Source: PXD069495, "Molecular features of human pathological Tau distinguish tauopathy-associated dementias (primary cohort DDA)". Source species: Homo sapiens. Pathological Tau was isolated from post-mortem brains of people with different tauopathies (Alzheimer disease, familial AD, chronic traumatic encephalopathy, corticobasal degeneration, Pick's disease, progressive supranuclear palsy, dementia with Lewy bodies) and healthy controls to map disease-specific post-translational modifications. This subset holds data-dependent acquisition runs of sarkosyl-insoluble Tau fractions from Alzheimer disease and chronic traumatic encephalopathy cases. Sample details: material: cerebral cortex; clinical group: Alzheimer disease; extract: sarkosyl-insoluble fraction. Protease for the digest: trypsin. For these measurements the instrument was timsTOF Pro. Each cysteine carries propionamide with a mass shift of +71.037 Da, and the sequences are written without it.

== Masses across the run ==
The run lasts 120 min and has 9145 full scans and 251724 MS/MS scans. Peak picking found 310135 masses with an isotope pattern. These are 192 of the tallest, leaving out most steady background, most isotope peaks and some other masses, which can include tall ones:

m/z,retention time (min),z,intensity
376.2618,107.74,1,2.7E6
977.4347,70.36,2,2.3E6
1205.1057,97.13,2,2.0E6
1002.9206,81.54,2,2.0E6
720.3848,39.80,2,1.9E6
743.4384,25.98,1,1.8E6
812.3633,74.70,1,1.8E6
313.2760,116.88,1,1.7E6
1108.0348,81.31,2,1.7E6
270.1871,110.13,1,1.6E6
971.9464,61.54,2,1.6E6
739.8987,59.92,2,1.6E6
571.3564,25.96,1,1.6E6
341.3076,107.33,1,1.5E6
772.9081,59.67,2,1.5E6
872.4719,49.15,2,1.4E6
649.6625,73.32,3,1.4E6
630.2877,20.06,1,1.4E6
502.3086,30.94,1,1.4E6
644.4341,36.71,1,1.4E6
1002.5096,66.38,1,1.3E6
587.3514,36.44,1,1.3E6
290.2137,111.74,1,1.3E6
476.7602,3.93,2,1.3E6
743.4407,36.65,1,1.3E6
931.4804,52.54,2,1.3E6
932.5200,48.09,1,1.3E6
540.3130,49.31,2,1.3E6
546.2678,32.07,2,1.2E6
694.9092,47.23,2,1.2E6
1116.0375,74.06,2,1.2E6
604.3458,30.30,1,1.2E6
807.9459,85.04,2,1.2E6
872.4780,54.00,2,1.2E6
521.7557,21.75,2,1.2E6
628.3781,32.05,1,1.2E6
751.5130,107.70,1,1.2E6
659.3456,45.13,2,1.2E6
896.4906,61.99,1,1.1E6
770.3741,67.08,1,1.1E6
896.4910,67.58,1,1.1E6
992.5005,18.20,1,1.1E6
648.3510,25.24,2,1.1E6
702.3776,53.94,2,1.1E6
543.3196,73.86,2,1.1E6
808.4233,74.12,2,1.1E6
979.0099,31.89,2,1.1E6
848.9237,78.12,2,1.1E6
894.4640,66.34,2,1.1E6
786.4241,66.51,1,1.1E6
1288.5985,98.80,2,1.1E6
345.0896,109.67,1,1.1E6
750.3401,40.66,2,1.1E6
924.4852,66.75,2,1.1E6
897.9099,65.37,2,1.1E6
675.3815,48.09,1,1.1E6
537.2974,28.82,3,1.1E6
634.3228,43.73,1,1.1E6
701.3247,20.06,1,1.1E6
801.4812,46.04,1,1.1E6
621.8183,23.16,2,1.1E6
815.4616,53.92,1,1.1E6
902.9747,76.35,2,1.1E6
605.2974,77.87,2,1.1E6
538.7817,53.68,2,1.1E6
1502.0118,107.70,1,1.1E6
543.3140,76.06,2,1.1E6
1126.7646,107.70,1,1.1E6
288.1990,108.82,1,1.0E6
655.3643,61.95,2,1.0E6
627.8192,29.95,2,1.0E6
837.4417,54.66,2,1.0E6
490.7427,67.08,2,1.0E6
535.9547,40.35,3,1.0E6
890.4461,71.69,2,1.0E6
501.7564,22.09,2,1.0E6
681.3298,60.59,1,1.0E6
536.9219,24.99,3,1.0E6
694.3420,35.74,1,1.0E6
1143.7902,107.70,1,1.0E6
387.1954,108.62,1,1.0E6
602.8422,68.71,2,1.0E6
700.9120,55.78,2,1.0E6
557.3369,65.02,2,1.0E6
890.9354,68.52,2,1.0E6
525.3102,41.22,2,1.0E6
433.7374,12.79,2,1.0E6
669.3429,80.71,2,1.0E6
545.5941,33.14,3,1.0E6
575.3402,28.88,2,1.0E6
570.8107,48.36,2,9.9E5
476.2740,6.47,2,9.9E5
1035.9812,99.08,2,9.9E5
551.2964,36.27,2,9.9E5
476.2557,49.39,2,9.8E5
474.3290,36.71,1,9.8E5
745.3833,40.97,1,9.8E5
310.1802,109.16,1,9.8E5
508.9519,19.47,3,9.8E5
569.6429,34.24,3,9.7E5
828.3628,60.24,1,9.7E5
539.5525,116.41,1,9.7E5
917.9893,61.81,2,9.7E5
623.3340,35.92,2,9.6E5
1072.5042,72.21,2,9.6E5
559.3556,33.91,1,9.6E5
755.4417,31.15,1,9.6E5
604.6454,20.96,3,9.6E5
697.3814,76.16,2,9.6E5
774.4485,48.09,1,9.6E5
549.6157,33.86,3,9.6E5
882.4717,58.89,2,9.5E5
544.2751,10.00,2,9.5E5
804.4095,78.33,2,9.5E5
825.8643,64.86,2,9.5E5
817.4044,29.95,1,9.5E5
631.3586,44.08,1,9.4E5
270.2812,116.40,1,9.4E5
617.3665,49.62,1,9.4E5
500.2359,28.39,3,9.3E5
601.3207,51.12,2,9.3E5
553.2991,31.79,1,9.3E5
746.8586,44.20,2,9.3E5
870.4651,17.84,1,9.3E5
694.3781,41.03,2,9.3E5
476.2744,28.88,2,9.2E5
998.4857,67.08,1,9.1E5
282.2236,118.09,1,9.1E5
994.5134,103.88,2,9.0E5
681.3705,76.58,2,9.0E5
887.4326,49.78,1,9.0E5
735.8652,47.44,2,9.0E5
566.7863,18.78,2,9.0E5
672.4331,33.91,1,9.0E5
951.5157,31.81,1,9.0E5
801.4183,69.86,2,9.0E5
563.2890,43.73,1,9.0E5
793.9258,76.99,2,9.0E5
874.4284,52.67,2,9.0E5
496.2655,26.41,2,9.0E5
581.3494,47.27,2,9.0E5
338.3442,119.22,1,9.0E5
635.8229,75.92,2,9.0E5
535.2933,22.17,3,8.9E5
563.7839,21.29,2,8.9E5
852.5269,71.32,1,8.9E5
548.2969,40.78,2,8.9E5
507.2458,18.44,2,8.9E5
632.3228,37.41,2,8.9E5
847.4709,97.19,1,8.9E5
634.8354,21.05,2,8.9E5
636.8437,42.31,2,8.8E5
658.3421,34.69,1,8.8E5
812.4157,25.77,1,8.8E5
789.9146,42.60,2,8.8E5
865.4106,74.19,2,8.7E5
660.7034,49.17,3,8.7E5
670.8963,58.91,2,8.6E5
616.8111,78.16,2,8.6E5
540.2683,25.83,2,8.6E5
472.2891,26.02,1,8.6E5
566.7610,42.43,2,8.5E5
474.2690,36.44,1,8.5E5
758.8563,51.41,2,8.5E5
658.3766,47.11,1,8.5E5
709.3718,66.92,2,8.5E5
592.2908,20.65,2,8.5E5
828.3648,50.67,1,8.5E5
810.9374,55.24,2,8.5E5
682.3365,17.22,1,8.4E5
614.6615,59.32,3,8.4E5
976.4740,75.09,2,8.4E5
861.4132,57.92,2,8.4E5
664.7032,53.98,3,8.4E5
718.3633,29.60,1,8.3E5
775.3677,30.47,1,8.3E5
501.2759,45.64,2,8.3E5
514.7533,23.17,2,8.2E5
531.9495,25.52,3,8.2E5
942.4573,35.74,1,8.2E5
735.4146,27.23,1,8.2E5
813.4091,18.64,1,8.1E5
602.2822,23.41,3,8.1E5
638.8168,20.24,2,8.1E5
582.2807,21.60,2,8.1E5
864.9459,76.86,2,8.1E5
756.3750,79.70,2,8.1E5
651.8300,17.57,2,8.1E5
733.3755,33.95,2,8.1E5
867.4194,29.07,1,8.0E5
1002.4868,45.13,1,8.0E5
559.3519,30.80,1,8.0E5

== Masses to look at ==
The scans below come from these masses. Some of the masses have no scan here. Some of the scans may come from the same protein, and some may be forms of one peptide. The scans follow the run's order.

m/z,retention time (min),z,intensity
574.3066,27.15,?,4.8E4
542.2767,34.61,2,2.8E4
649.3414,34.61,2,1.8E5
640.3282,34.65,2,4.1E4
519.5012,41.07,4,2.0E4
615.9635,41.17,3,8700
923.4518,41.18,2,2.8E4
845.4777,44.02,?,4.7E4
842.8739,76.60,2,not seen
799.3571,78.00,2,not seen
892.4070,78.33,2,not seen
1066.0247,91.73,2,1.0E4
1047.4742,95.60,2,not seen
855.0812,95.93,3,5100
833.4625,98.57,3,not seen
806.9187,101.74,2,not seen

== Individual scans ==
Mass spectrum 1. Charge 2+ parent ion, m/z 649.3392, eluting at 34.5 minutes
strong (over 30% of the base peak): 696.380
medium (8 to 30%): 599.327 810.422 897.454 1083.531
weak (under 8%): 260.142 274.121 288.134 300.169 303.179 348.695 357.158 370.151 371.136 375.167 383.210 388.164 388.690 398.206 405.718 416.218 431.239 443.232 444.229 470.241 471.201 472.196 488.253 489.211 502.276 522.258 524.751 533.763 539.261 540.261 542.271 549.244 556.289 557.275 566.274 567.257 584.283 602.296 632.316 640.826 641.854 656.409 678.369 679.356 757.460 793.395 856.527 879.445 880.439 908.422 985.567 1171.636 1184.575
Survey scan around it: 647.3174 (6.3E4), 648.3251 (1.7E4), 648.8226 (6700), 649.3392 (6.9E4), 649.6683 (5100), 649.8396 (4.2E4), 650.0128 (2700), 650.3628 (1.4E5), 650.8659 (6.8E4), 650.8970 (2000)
Fragment matches:
ion	m/z
y7	696.380
y9	897.454
y8	810.422
y6	599.327
y10	1083.531
y7^2+	348.695
y7-NH3	679.356
b3-H2O	383.210
b4-H2O	470.241
b5-H2O	584.283
y5	502.276
b5	602.296
int WSN	388.164
int WSN-H2O	370.151
int TW	288.134
y4	431.239
y3	303.179
b4	488.253
y11	1184.575
y10-NH3^2+	533.763
int TWSN	489.211
int TW-CO	260.142
y10^2+	542.271
int WS	274.121
y8-NH3	793.395
prec-NH3^2+	640.826
y6^2+	300.169
y9-NH3	880.439
int TWS	375.167
y8^2+	405.718
int TWS-H2O	357.158
y9-H2O	879.445
Leading candidate: ITWSNPPAQGAR
Estimated confidence: 99%

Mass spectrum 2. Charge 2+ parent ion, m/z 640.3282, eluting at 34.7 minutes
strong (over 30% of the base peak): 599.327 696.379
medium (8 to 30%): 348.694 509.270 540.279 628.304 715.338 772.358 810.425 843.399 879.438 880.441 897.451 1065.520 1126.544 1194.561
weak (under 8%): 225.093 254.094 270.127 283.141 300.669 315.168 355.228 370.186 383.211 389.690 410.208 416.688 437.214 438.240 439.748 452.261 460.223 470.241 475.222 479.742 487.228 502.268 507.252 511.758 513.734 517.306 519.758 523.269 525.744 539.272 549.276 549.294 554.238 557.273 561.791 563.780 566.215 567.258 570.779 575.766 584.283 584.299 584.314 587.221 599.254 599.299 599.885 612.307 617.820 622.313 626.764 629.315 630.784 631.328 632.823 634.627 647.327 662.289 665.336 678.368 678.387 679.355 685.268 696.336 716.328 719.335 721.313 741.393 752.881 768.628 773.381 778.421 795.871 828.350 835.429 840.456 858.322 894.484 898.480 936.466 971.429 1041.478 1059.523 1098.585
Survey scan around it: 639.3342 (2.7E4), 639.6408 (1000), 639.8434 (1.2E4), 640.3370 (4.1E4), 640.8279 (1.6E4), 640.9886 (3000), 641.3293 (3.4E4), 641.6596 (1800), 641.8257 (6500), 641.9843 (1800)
Relative to scan 1, the neutral mass is about 18.02 Da lighter. Shared peaks include scan 1's y5, y6, y7, y7^2+, y8 and y9. Shifted by that mass: that scan's b4 to 470.241, b5 to 584.283.
Fragment matches:
ion	m/z
y7	696.379
y6	599.327
y8	810.425
y9	897.451
y7^2+	348.694
y9-NH3	880.441
y9-H2O	879.438
y10-H2O	1065.520
b5	584.283
b4	470.241
b5-NH3	567.258
y7-NH3	679.355
b3	383.211
y5	502.268
prec-H2O^2+	631.328
Leading candidate: IT[-18.0106]WSNPPAQGAR
Estimated confidence: 75%
Alternative assignments: ITWS[-18.0106]NPPAQGAR (confidence 5%)
These differ only in where the modification sits.

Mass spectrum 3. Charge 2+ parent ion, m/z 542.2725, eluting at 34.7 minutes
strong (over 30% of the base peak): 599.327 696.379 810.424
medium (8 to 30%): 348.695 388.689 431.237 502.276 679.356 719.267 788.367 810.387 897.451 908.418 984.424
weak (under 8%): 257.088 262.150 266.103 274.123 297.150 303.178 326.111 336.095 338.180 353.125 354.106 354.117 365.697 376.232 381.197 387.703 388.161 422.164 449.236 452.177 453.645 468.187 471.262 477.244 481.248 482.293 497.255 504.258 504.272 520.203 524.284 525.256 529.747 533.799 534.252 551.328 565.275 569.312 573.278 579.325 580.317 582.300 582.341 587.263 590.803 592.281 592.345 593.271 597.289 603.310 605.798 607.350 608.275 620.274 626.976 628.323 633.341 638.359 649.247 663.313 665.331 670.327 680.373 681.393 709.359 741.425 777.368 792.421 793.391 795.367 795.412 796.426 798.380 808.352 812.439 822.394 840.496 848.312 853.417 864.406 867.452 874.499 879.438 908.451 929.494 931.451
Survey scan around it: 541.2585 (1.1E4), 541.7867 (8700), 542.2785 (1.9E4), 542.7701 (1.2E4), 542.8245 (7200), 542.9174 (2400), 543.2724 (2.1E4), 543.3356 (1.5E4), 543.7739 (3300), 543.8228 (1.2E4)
Relative to scan 1, the neutral mass is about 214.13 Da lighter. The two peak together, so the shorter may have broken off the longer in the ion source. Recurring here: that scan's y3, y4, y5, y6, y7, y7^2+, y8 and y9. Shifted by that mass: that scan's b4 to 274.123 (b2 here), b5 to 388.161 (b3 here).
Fragment matches:
ion	m/z
y7	696.379
y6	599.327
y8	810.424
y9	897.451
y7^2+	348.695
y4	431.237
y5	502.276
y7-NH3	679.356
b3	388.161
b4-NH3	468.187
y8-NH3	793.391
b2	274.123
y9^2+	449.236
y3	303.178
y6-NH3	582.300
y9-H2O	879.438
Leading candidate: WSNPPAQGAR
Estimated confidence: 99%

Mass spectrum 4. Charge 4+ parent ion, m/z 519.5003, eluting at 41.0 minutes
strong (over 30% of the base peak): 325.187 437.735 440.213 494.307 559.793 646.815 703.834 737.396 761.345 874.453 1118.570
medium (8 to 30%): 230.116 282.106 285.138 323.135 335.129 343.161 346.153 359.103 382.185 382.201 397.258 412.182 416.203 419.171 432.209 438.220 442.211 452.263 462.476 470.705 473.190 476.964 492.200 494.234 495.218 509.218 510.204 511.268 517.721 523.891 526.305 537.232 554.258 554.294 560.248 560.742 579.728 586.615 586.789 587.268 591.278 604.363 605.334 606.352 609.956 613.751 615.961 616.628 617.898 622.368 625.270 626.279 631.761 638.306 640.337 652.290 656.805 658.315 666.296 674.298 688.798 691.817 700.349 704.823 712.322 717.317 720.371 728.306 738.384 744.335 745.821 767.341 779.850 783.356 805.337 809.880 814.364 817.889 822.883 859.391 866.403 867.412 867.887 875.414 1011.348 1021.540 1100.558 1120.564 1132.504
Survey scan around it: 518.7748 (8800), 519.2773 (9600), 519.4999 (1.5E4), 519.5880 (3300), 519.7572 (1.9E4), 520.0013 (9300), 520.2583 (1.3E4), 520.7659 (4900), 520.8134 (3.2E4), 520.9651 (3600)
Fragment matches:
ion	m/z
y9^2+	559.793
y4	494.307
y9	1118.570
y6	737.396
y7	874.453
y7^2+	437.735
y10^2+	646.815
int PNL	325.187
y11^2+	703.834
y12^2+	761.345
int PNLD	440.213
y15^3+	615.961
y8^2+	511.268
y5	622.368
y3	397.258
int PNLDN	554.258
b2	230.116
int PFHDQ	625.270
y10-NH3^2+	638.306
int PNLDNC	728.306
b5	554.294
int NLD	343.161
y5-NH3	605.334
y14-NH3^2+	866.403
y9-H2O	1100.558
y13^2+	817.889
y8	1021.540
int PFH	382.185
b6-NH3	652.290
y16^4+	494.234
b7	783.356
y6-NH3	720.371
Leading candidate: TQPNLDNCPFHDQPHLK
Estimated confidence: 99%

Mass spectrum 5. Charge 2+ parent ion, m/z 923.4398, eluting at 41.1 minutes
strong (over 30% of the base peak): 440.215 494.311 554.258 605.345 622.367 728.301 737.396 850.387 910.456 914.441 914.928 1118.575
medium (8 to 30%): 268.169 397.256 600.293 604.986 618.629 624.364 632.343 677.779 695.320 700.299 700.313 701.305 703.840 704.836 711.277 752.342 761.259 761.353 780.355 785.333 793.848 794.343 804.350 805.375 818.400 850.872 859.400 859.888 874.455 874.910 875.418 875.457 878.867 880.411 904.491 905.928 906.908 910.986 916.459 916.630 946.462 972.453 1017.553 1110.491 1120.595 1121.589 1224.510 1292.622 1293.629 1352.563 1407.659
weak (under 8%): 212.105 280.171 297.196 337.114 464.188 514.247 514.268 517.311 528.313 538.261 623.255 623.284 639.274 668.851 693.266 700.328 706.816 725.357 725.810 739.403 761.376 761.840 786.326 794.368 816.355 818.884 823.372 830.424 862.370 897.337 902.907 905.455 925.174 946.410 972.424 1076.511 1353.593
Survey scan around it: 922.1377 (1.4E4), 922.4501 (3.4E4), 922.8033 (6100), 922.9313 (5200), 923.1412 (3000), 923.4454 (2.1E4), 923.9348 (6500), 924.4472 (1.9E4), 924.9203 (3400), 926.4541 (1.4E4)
Relative to scan 4, the neutral mass is about 229.11 Da lighter. The peaks in common include that scan's y3, y4, y5, y6, y7, y9, y11^2+ and y12^2+. Shifted by that mass: that scan's b7 to 554.258 (b5 here).
Fragment matches:
ion	m/z
prec-NH3^2+	914.928
y4	494.311
y5	622.367
y9	1118.575
b6	728.301
b14^2+	850.387
b5	554.258
y6	737.396
b4	440.215
y5-NH3	605.345
prec-H2O^2+	914.441
y3	397.256
b10	1224.510
b13^2+ iso1	794.343
b13^2+	793.848
b6-NH3	711.277
b11	1352.563
y14^2+ iso1	875.418
y11^2+	703.840
y14^2+	874.910
y12^2+	761.353
b13-NH3^2+	785.333
y7	874.455
y12-H2O^2+	752.342
y10	1292.622
y10 iso1	1293.629
y11-NH3^2+	695.320
a6	700.313
b2	212.105
b8	972.424
a3	297.196
Leading candidate: PNLDNCPFHDQPHLK
Estimated confidence: 99%

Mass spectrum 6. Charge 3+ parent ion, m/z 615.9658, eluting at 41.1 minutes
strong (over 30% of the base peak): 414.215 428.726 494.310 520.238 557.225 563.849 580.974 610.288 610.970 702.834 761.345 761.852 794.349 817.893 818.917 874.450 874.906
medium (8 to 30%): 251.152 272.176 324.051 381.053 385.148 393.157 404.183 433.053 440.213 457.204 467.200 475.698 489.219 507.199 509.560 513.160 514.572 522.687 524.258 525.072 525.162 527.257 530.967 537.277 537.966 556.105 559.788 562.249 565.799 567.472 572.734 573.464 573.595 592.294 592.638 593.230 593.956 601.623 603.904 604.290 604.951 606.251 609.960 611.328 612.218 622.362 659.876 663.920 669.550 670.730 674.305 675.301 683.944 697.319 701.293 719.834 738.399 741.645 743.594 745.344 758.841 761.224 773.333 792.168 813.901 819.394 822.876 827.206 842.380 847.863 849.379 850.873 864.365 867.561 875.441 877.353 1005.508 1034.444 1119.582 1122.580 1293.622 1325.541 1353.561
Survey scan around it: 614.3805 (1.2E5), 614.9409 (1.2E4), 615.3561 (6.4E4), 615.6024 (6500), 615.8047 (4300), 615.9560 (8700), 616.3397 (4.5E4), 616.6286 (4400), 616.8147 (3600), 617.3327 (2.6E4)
The same neutral mass as scan 5, in a different charge state and at about the same time. Recurring here: that scan's b4, y4, y5, y7, y12^2+ and y14^2+.
Fragment matches:
ion	m/z
y13^2+	817.893
prec-NH3^3+	610.288
y14^2+	874.906
y12^2+	761.345
y7	874.450
y4	494.310
y7-H2O^2+	428.726
y9^2+	559.788
y5	622.362
prec-H2O^3+	609.960
int NLDN	457.204
b4	440.213
Leading candidate: PNLDNCPFHDQPHLK
Estimated confidence: 99%

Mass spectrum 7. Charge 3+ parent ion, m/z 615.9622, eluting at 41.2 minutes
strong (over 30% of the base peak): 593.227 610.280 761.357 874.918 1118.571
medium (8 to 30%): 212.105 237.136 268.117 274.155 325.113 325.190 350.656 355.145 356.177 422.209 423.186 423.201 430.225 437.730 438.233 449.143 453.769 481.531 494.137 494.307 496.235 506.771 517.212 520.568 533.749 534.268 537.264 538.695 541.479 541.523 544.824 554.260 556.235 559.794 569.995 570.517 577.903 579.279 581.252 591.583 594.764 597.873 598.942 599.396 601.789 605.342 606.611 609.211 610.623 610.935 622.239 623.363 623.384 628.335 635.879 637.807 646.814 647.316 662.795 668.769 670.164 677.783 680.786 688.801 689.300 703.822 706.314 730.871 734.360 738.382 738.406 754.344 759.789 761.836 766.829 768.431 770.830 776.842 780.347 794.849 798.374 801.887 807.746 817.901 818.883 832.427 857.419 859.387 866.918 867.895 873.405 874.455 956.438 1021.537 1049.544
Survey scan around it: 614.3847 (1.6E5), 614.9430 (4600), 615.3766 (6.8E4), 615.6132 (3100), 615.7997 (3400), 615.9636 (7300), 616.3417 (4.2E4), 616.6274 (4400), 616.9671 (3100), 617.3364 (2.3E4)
The same neutral mass as scan 5, at another charge and at about the same time. Shared peaks include that scan's b2, b5, y4, y7, y9, y12^2+ and y14^2+.
Fragment matches:
ion	m/z
y14^2+	874.918
y9	1118.571
y12^2+	761.357
prec-NH3^3+	610.280
y4	494.307
y5-NH3	605.342
y9^2+	559.794
y13^2+	817.901
y10^2+ iso1	647.316
y7-NH3	857.419
y7	874.455
b4-NH3	423.186
int LDNC	517.212
y10^2+	646.814
b2	212.105
b5	554.260
y8	1021.537
y11^2+	703.822
int CPFH	556.235
y10-H2O^2+	637.807
y7^2+	437.730
b3	325.190
b4-H2O	422.209
Leading candidate: PNLDNCPFHDQPHLK
Estimated confidence: 99%

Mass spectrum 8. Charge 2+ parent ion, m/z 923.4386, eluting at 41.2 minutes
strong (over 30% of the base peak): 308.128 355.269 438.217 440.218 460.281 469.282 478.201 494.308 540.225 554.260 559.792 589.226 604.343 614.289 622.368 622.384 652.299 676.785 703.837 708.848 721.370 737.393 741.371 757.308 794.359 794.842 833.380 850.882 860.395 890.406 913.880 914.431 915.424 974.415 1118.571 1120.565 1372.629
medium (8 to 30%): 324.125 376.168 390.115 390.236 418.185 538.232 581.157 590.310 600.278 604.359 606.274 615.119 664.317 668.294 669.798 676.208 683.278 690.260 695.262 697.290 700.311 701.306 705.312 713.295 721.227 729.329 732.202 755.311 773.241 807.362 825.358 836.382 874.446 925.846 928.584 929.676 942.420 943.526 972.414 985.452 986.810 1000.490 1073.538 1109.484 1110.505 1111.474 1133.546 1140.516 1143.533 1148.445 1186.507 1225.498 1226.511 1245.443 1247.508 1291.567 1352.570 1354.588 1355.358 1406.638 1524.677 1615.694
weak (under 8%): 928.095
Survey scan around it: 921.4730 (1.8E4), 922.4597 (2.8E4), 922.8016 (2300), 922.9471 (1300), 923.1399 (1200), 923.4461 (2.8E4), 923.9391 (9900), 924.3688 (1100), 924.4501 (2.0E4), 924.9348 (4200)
The same neutral mass as scan 7, at another charge and at about the same time. The peaks in common include scan 7's b5, y4, y7, y9, y9^2+ and y11^2+.
Fragment matches:
ion	m/z
b4	440.218
y11^2+	703.837
b5	554.260
y4	494.308
prec-H2O^2+	914.431
y6	737.393
y9^2+	559.792
int HDQP	478.201
b11^2+	676.785
y9	1118.571
y5	622.368
b9	1109.484
y7	874.446
b8	972.414
b7	825.358
b11	1352.570
Leading candidate: PNLDNCPFHDQPHLK
Estimated confidence: 99%

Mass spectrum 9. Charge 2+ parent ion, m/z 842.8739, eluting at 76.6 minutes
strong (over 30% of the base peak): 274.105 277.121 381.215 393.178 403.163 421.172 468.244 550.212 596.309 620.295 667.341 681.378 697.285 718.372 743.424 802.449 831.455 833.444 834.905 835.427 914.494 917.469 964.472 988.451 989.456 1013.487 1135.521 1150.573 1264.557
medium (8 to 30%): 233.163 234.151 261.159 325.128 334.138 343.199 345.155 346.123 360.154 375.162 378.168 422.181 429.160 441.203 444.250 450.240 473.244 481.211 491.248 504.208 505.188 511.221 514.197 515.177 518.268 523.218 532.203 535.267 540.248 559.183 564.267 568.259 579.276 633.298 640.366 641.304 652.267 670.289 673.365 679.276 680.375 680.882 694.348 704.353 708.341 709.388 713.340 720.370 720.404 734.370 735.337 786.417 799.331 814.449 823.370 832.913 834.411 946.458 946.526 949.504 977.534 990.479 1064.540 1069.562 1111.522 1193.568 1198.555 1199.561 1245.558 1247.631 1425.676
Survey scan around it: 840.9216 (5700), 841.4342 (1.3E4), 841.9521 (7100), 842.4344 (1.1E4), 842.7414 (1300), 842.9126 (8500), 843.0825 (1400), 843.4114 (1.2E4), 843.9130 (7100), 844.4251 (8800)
Fragment matches:
ion	m/z
y8 iso1	989.456
y8	988.451
y6	667.341
y9	1135.521
y10	1264.557
y4	468.244
a4	393.178
b6	697.285
y3	381.215
b3	274.105
b4-H2O	403.163
y5	596.309
b4	421.172
b5	550.212
b6-H2O	679.276
int GFEF	481.211
b5-H2O	532.203
y5-NH3	579.276
y4-H2O	450.240
int EGF	334.138
y7-H2O	823.370
y9^2+	568.259
Leading candidate: SEGFEFFCAQSFSK
Estimated confidence: 99%

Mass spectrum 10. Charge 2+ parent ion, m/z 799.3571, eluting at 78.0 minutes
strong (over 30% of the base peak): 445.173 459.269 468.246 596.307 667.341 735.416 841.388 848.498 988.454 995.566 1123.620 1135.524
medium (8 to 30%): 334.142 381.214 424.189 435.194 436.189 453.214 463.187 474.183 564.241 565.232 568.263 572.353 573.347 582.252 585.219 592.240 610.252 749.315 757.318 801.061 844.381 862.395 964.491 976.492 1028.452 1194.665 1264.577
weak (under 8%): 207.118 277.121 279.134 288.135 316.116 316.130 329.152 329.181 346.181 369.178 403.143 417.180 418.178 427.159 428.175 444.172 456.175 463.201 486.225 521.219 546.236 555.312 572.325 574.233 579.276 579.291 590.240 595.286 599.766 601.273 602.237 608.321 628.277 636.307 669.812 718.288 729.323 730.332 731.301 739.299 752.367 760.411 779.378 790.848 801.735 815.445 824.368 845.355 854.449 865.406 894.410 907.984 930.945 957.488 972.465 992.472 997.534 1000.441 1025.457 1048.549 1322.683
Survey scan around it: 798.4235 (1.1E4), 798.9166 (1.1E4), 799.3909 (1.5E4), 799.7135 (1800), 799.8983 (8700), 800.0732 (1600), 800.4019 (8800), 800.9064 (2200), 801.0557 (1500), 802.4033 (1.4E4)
Compared with scan 9, this peptide measures about 87.03 Da lighter. The peaks in common include that scan's y3, y4, y5, y6, y8, y9, y9^2+ and y10. Moved by the same mass: that scan's b4 to 334.142 (b3 here), b5 to 463.187 (b4 here), b6 to 610.252 (b5 here).
Fragment matches:
ion	m/z
y7	841.388
y8	988.454
y9	1135.524
y6	667.341
y4	468.246
b4-H2O	445.173
y5	596.307
b5-H2O	592.240
b5	610.252
y9^2+	568.263
b4	463.187
y10	1264.577
b3	334.142
b6	757.318
a5	582.252
int FEF	424.189
y3	381.214
int FE	277.121
b3-H2O	316.130
int FCAQ	521.219
a6	729.323
y5-NH3	579.276
prec-NH3^2+	790.848
y7-NH3	824.368
b6-H2O	739.299
y8-NH3^2+	486.225
Leading candidate: EGFEFFCAQSFSK
Estimated confidence: 99%

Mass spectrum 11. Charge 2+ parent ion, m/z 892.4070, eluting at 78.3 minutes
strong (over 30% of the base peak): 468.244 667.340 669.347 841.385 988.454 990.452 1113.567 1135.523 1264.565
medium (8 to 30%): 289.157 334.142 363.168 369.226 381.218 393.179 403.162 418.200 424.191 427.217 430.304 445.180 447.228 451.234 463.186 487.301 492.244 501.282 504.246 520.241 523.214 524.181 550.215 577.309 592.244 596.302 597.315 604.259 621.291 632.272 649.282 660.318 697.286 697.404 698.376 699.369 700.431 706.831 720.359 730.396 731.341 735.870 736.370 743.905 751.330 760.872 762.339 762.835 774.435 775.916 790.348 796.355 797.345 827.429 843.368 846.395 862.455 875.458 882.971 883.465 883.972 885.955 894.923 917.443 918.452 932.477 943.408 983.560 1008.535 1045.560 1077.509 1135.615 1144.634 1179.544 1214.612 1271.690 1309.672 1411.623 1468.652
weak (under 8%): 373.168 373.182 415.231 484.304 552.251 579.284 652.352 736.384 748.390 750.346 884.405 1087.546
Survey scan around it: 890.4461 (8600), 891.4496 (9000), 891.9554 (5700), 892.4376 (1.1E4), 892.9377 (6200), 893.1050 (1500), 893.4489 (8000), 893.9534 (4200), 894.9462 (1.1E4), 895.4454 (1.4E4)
Compared with scan 9, the neutral mass is about 99.07 Da heavier. Shared peaks include that scan's y4, y5, y6, y8, y9 and y10. Moved by the same mass: scan 9's b3 to 373.168 (b4 here), b4 to 520.241 (b5 here), b5 to 649.282 (b6 here), b6 to 796.355 (b7 here).
Fragment matches:
ion	m/z
y7	841.385
y8	988.454
y9	1135.523
y4	468.244
y6	667.340
y10	1264.565
y5	596.302
a5	492.244
b6	649.282
b5	520.241
b7	796.355
int EGF	334.142
y12	1468.652
a6	621.291
int QSF	363.168
y11	1411.623
y13-H2O^2+	790.348
b4	373.168
Leading candidate: VSEGFEFFCAQSFSK
Estimated confidence: 99%

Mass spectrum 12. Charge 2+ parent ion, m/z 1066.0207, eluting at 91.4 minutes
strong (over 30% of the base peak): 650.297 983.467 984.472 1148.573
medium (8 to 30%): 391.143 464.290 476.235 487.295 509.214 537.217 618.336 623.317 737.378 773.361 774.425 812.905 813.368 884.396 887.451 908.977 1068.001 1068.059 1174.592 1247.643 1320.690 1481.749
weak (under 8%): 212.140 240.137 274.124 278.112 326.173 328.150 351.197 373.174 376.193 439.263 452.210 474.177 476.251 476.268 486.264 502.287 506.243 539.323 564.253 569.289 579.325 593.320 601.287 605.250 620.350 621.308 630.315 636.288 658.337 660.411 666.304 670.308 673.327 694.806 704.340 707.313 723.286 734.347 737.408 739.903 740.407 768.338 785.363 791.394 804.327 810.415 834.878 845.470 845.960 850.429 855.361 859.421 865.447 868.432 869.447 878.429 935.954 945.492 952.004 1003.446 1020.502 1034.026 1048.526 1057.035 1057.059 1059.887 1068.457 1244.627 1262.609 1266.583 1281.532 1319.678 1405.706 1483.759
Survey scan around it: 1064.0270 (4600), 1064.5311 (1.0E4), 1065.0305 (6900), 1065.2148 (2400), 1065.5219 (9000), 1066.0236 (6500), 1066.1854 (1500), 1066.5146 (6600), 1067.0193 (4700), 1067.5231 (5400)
Fragment matches:
ion	m/z
y10	1148.573
b5	650.297
b8	983.467
b7	884.396
b4	537.217
y11	1247.643
y7	737.378
y13	1481.749
b6	813.368
b3-H2O	391.143
b10	1266.583
int SFQI	476.251
y5	579.325
y8	865.447
a6	785.363
prec-H2O^2+	1057.035
Leading candidate: CSFQIYAVPWQGTMTLSK
Estimated confidence: 90%

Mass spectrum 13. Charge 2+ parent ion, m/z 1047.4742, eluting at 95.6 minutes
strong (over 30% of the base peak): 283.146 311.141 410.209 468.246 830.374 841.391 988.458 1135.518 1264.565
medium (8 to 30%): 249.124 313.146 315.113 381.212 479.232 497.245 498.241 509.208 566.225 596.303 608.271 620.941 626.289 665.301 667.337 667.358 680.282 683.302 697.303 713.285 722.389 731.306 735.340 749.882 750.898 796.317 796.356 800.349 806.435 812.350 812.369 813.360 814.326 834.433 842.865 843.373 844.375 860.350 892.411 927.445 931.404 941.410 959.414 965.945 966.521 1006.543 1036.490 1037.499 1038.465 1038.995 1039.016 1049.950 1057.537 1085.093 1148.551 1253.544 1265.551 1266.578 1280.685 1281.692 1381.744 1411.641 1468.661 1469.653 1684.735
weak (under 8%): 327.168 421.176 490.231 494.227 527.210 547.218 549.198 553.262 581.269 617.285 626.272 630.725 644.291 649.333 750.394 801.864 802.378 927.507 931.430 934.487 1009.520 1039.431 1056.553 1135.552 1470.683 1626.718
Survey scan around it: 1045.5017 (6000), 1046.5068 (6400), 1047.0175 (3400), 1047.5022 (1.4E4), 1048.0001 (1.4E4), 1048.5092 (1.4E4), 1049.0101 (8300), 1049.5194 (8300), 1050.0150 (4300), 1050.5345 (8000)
Against scan 11, the neutral mass is about 310.13 Da heavier. Recurring here: scan 11's y5, y6, y7, y8, y9, y10, y11 and y12. Moved by the same mass: that scan's b4 to 683.302 (b6 here), b5 to 830.374 (b7 here), b6 to 959.414 (b8 here).
Fragment matches:
ion	m/z
b2	311.141
y7	841.391
y8	988.458
y4	468.246
y10	1264.565
b7	830.374
b3	410.209
a2	283.146
y9	1135.518
y12 iso1	1469.653
b8	959.414
y12	1468.661
y14^2+ iso1	843.373
b4	497.245
b6	683.302
y5	596.303
y14	1684.735
y14^2+	842.865
b5-H2O	608.271
y15^2+	892.411
y6	667.337
y11	1411.641
b5	626.289
b4-H2O	479.232
prec-H2O^2+	1038.465
b6-H2O	665.301
b10	1253.544
b8-H2O	941.410
y11-H2O^2+	697.303
y3	381.212
y16^2+	965.945
b7-H2O	812.369
b13	1626.718
int SEGF	421.176
y6-H2O	649.333
a7	802.378
Leading candidate: YFVSEGFEFFCAQSFSK
Estimated confidence: 99%
Probable co-eluting peptide: YADDTFTPAFVSTVGIDFK (2+, m/z 1047.52): b6 713.285, b7 814.326, y12 1280.685, y13 1381.744

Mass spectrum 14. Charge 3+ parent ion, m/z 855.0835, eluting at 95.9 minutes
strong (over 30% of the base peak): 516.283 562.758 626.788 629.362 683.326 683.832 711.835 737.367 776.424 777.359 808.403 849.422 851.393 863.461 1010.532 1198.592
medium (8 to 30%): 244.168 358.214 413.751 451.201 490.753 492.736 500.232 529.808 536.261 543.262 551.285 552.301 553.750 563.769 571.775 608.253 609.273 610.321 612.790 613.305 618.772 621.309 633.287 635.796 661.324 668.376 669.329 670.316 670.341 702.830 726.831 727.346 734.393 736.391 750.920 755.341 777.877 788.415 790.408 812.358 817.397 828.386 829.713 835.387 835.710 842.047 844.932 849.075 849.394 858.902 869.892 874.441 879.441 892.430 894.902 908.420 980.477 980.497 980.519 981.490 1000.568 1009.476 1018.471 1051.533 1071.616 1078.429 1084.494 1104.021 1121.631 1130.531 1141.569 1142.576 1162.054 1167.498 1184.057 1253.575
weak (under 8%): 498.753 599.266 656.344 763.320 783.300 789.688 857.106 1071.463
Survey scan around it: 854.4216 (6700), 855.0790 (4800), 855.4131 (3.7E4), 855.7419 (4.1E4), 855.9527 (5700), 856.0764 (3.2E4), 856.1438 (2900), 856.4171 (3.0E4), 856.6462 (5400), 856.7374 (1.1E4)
Fragment matches:
ion	m/z
b11^2+	626.788
y8	863.461
y11	1198.592
b14^2+	777.359
y9	1010.532
b13^2+	711.835
b12^2+ iso1	683.832
b12^2+	683.326
y6	629.362
b10^2+	562.758
y7	776.424
b13-H2O^2+	702.830
prec-H2O^3+	849.075
y3	358.214
b10-H2O^2+	553.750
b18^2+	1018.471
y2	244.168
b9	1009.476
y19^2+	1104.021
y10	1141.569
b5	543.262
y14^2+	777.877
prec-NH3^3+	849.394
b8	908.420
y12^2+	656.344
Leading candidate: TPGTWN[+0.9840]HITDQIGMFSFTGLNPK
Estimated confidence: 90%

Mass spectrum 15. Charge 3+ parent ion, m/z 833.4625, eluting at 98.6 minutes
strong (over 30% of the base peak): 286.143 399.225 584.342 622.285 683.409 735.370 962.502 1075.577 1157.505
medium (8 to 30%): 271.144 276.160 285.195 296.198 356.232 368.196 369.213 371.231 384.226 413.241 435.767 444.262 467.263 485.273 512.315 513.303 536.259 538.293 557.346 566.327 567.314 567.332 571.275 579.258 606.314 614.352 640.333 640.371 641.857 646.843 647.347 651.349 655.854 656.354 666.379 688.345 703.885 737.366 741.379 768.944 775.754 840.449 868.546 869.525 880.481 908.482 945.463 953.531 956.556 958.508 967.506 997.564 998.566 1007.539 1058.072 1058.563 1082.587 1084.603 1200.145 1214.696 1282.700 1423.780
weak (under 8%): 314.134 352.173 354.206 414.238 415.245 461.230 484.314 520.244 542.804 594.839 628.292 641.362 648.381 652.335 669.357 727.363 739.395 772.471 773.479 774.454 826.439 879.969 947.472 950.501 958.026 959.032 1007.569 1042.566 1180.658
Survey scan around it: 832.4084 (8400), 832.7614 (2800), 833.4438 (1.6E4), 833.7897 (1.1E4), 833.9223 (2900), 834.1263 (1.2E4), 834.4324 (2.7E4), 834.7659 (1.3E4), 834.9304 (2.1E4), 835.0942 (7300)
Fragment matches:
ion	m/z
y8	962.502
y6	735.370
y5	622.285
y9	1075.577
b6	584.342
b7	683.409
b5	485.273
b4	384.226
b5-H2O	467.263
y9^2+	538.293
y18^2+	1007.539
y16^2+	908.482
y9-NH3	1058.563
b13^2+ iso1	656.354
y6^2+	368.196
b13-NH3^2+	647.347
b13^2+	655.854
b3	271.144
b15^2+	768.944
a4	356.232
b6-H2O	566.327
b14	1423.780
b13-H2O^2+	646.843
b7-NH3	666.379
int VGK	285.195
y8-NH3	945.463
y19^2+	1058.072
y22^2+	1200.145
b6-NH3	567.314
y2	276.160
b10	997.564
b14-NH3^2+	703.885
y17^2+	958.026
int VGKE	414.238
y15^2+	879.969
int PES	314.134
y10^2+	594.839
Leading candidate: VGNLTVVGKEPESILQVLSQMEK
Estimated confidence: 99%

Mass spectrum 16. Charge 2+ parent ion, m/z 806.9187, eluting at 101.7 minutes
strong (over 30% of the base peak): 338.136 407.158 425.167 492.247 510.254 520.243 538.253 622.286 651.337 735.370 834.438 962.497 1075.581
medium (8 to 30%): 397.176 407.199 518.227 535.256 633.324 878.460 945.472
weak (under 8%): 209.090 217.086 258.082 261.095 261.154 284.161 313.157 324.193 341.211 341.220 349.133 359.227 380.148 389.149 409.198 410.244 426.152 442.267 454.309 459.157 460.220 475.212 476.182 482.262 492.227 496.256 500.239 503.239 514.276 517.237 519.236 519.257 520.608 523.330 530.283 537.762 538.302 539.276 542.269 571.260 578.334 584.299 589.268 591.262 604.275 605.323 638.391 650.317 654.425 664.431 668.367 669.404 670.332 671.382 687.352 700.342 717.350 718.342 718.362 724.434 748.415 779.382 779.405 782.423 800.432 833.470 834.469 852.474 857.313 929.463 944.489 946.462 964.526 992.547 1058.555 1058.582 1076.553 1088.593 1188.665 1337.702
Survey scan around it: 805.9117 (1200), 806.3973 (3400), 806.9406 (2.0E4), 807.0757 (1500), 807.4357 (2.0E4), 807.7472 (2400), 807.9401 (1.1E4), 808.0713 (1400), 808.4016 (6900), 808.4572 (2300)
Relative to scan 15, this peptide measures about 885.54 Da lighter. Recurring here: that scan's y5, y6, y8, y9 and y9^2+.
Fragment matches:
ion	m/z
b5-H2O	520.243
y5	622.286
y9	1075.581
y6	735.370
y7	834.438
y8	962.497
b4-H2O	407.158
b5	538.253
b4	425.167
b3	338.136
b6	651.337
a5	510.254
b8	878.460
y8-NH3	945.472
y4	535.256
y3	407.199
y4-NH3	518.227
b6-H2O	633.324
y10	1188.665
int LQV	341.220
y9-NH3	1058.555
y8-H2O	944.489
y6-NH3	718.342
y4-H2O	517.237
int QME	389.149
y5-H2O	604.275
b7	779.405
y9^2+	538.302
int SILQ	442.267
b2	209.090
y6-H2O	717.350
int SQME	476.182
b12	1337.702
int LSQM	460.220
Leading candidate: [-18.0106]-EPESILQVLSQMEK
Estimated confidence: 75%

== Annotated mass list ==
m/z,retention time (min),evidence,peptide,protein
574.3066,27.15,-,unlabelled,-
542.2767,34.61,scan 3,WSNPPAQGAR,GOT1
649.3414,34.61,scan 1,ITWSNPPAQGAR,GOT1
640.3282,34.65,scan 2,IT[-18.0106]WSNPPAQGAR (uncertain),"GOT1, if the peptide is right"
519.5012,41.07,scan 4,TQPNLDNCPFHDQPHLK,CST3
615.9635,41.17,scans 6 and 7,PNLDNCPFHDQPHLK,CST3
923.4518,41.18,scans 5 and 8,PNLDNCPFHDQPHLK,CST3
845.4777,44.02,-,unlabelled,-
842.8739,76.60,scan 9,SEGFEFFCAQSFSK,GOT1
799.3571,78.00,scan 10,EGFEFFCAQSFSK,GOT1
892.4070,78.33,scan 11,VSEGFEFFCAQSFSK,GOT1
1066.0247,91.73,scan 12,CSFQIYAVPWQGTMTLSK,CST3
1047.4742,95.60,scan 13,YFVSEGFEFFCAQSFSK,GOT1
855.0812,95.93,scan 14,TPGTWN[+0.9840]HITDQIGMFSFTGLNPK,GOT1
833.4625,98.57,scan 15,VGNLTVVGKEPESILQVLSQMEK,GOT1
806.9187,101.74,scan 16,[-18.0106]-EPESILQVLSQMEK (uncertain),"GOT1, if the peptide is right"

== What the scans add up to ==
- Scans 1, 3, 9, 10, 11, 13, 14 and 15: 8 peptides of Aspartate aminotransferase, cytoplasmic (GOT1, P17174). These scans cover residues 243-259, 268-290, 294-305 and 347-369 of its 413 residues. Scans 2 and 16 may belong here too.
- Scans 4, 5, 6, 7, 8 and 12: 3 peptides of Cystatin-C (CST3, P01034). These scans cover residues 102-118 and 123-140 of its 146 residues.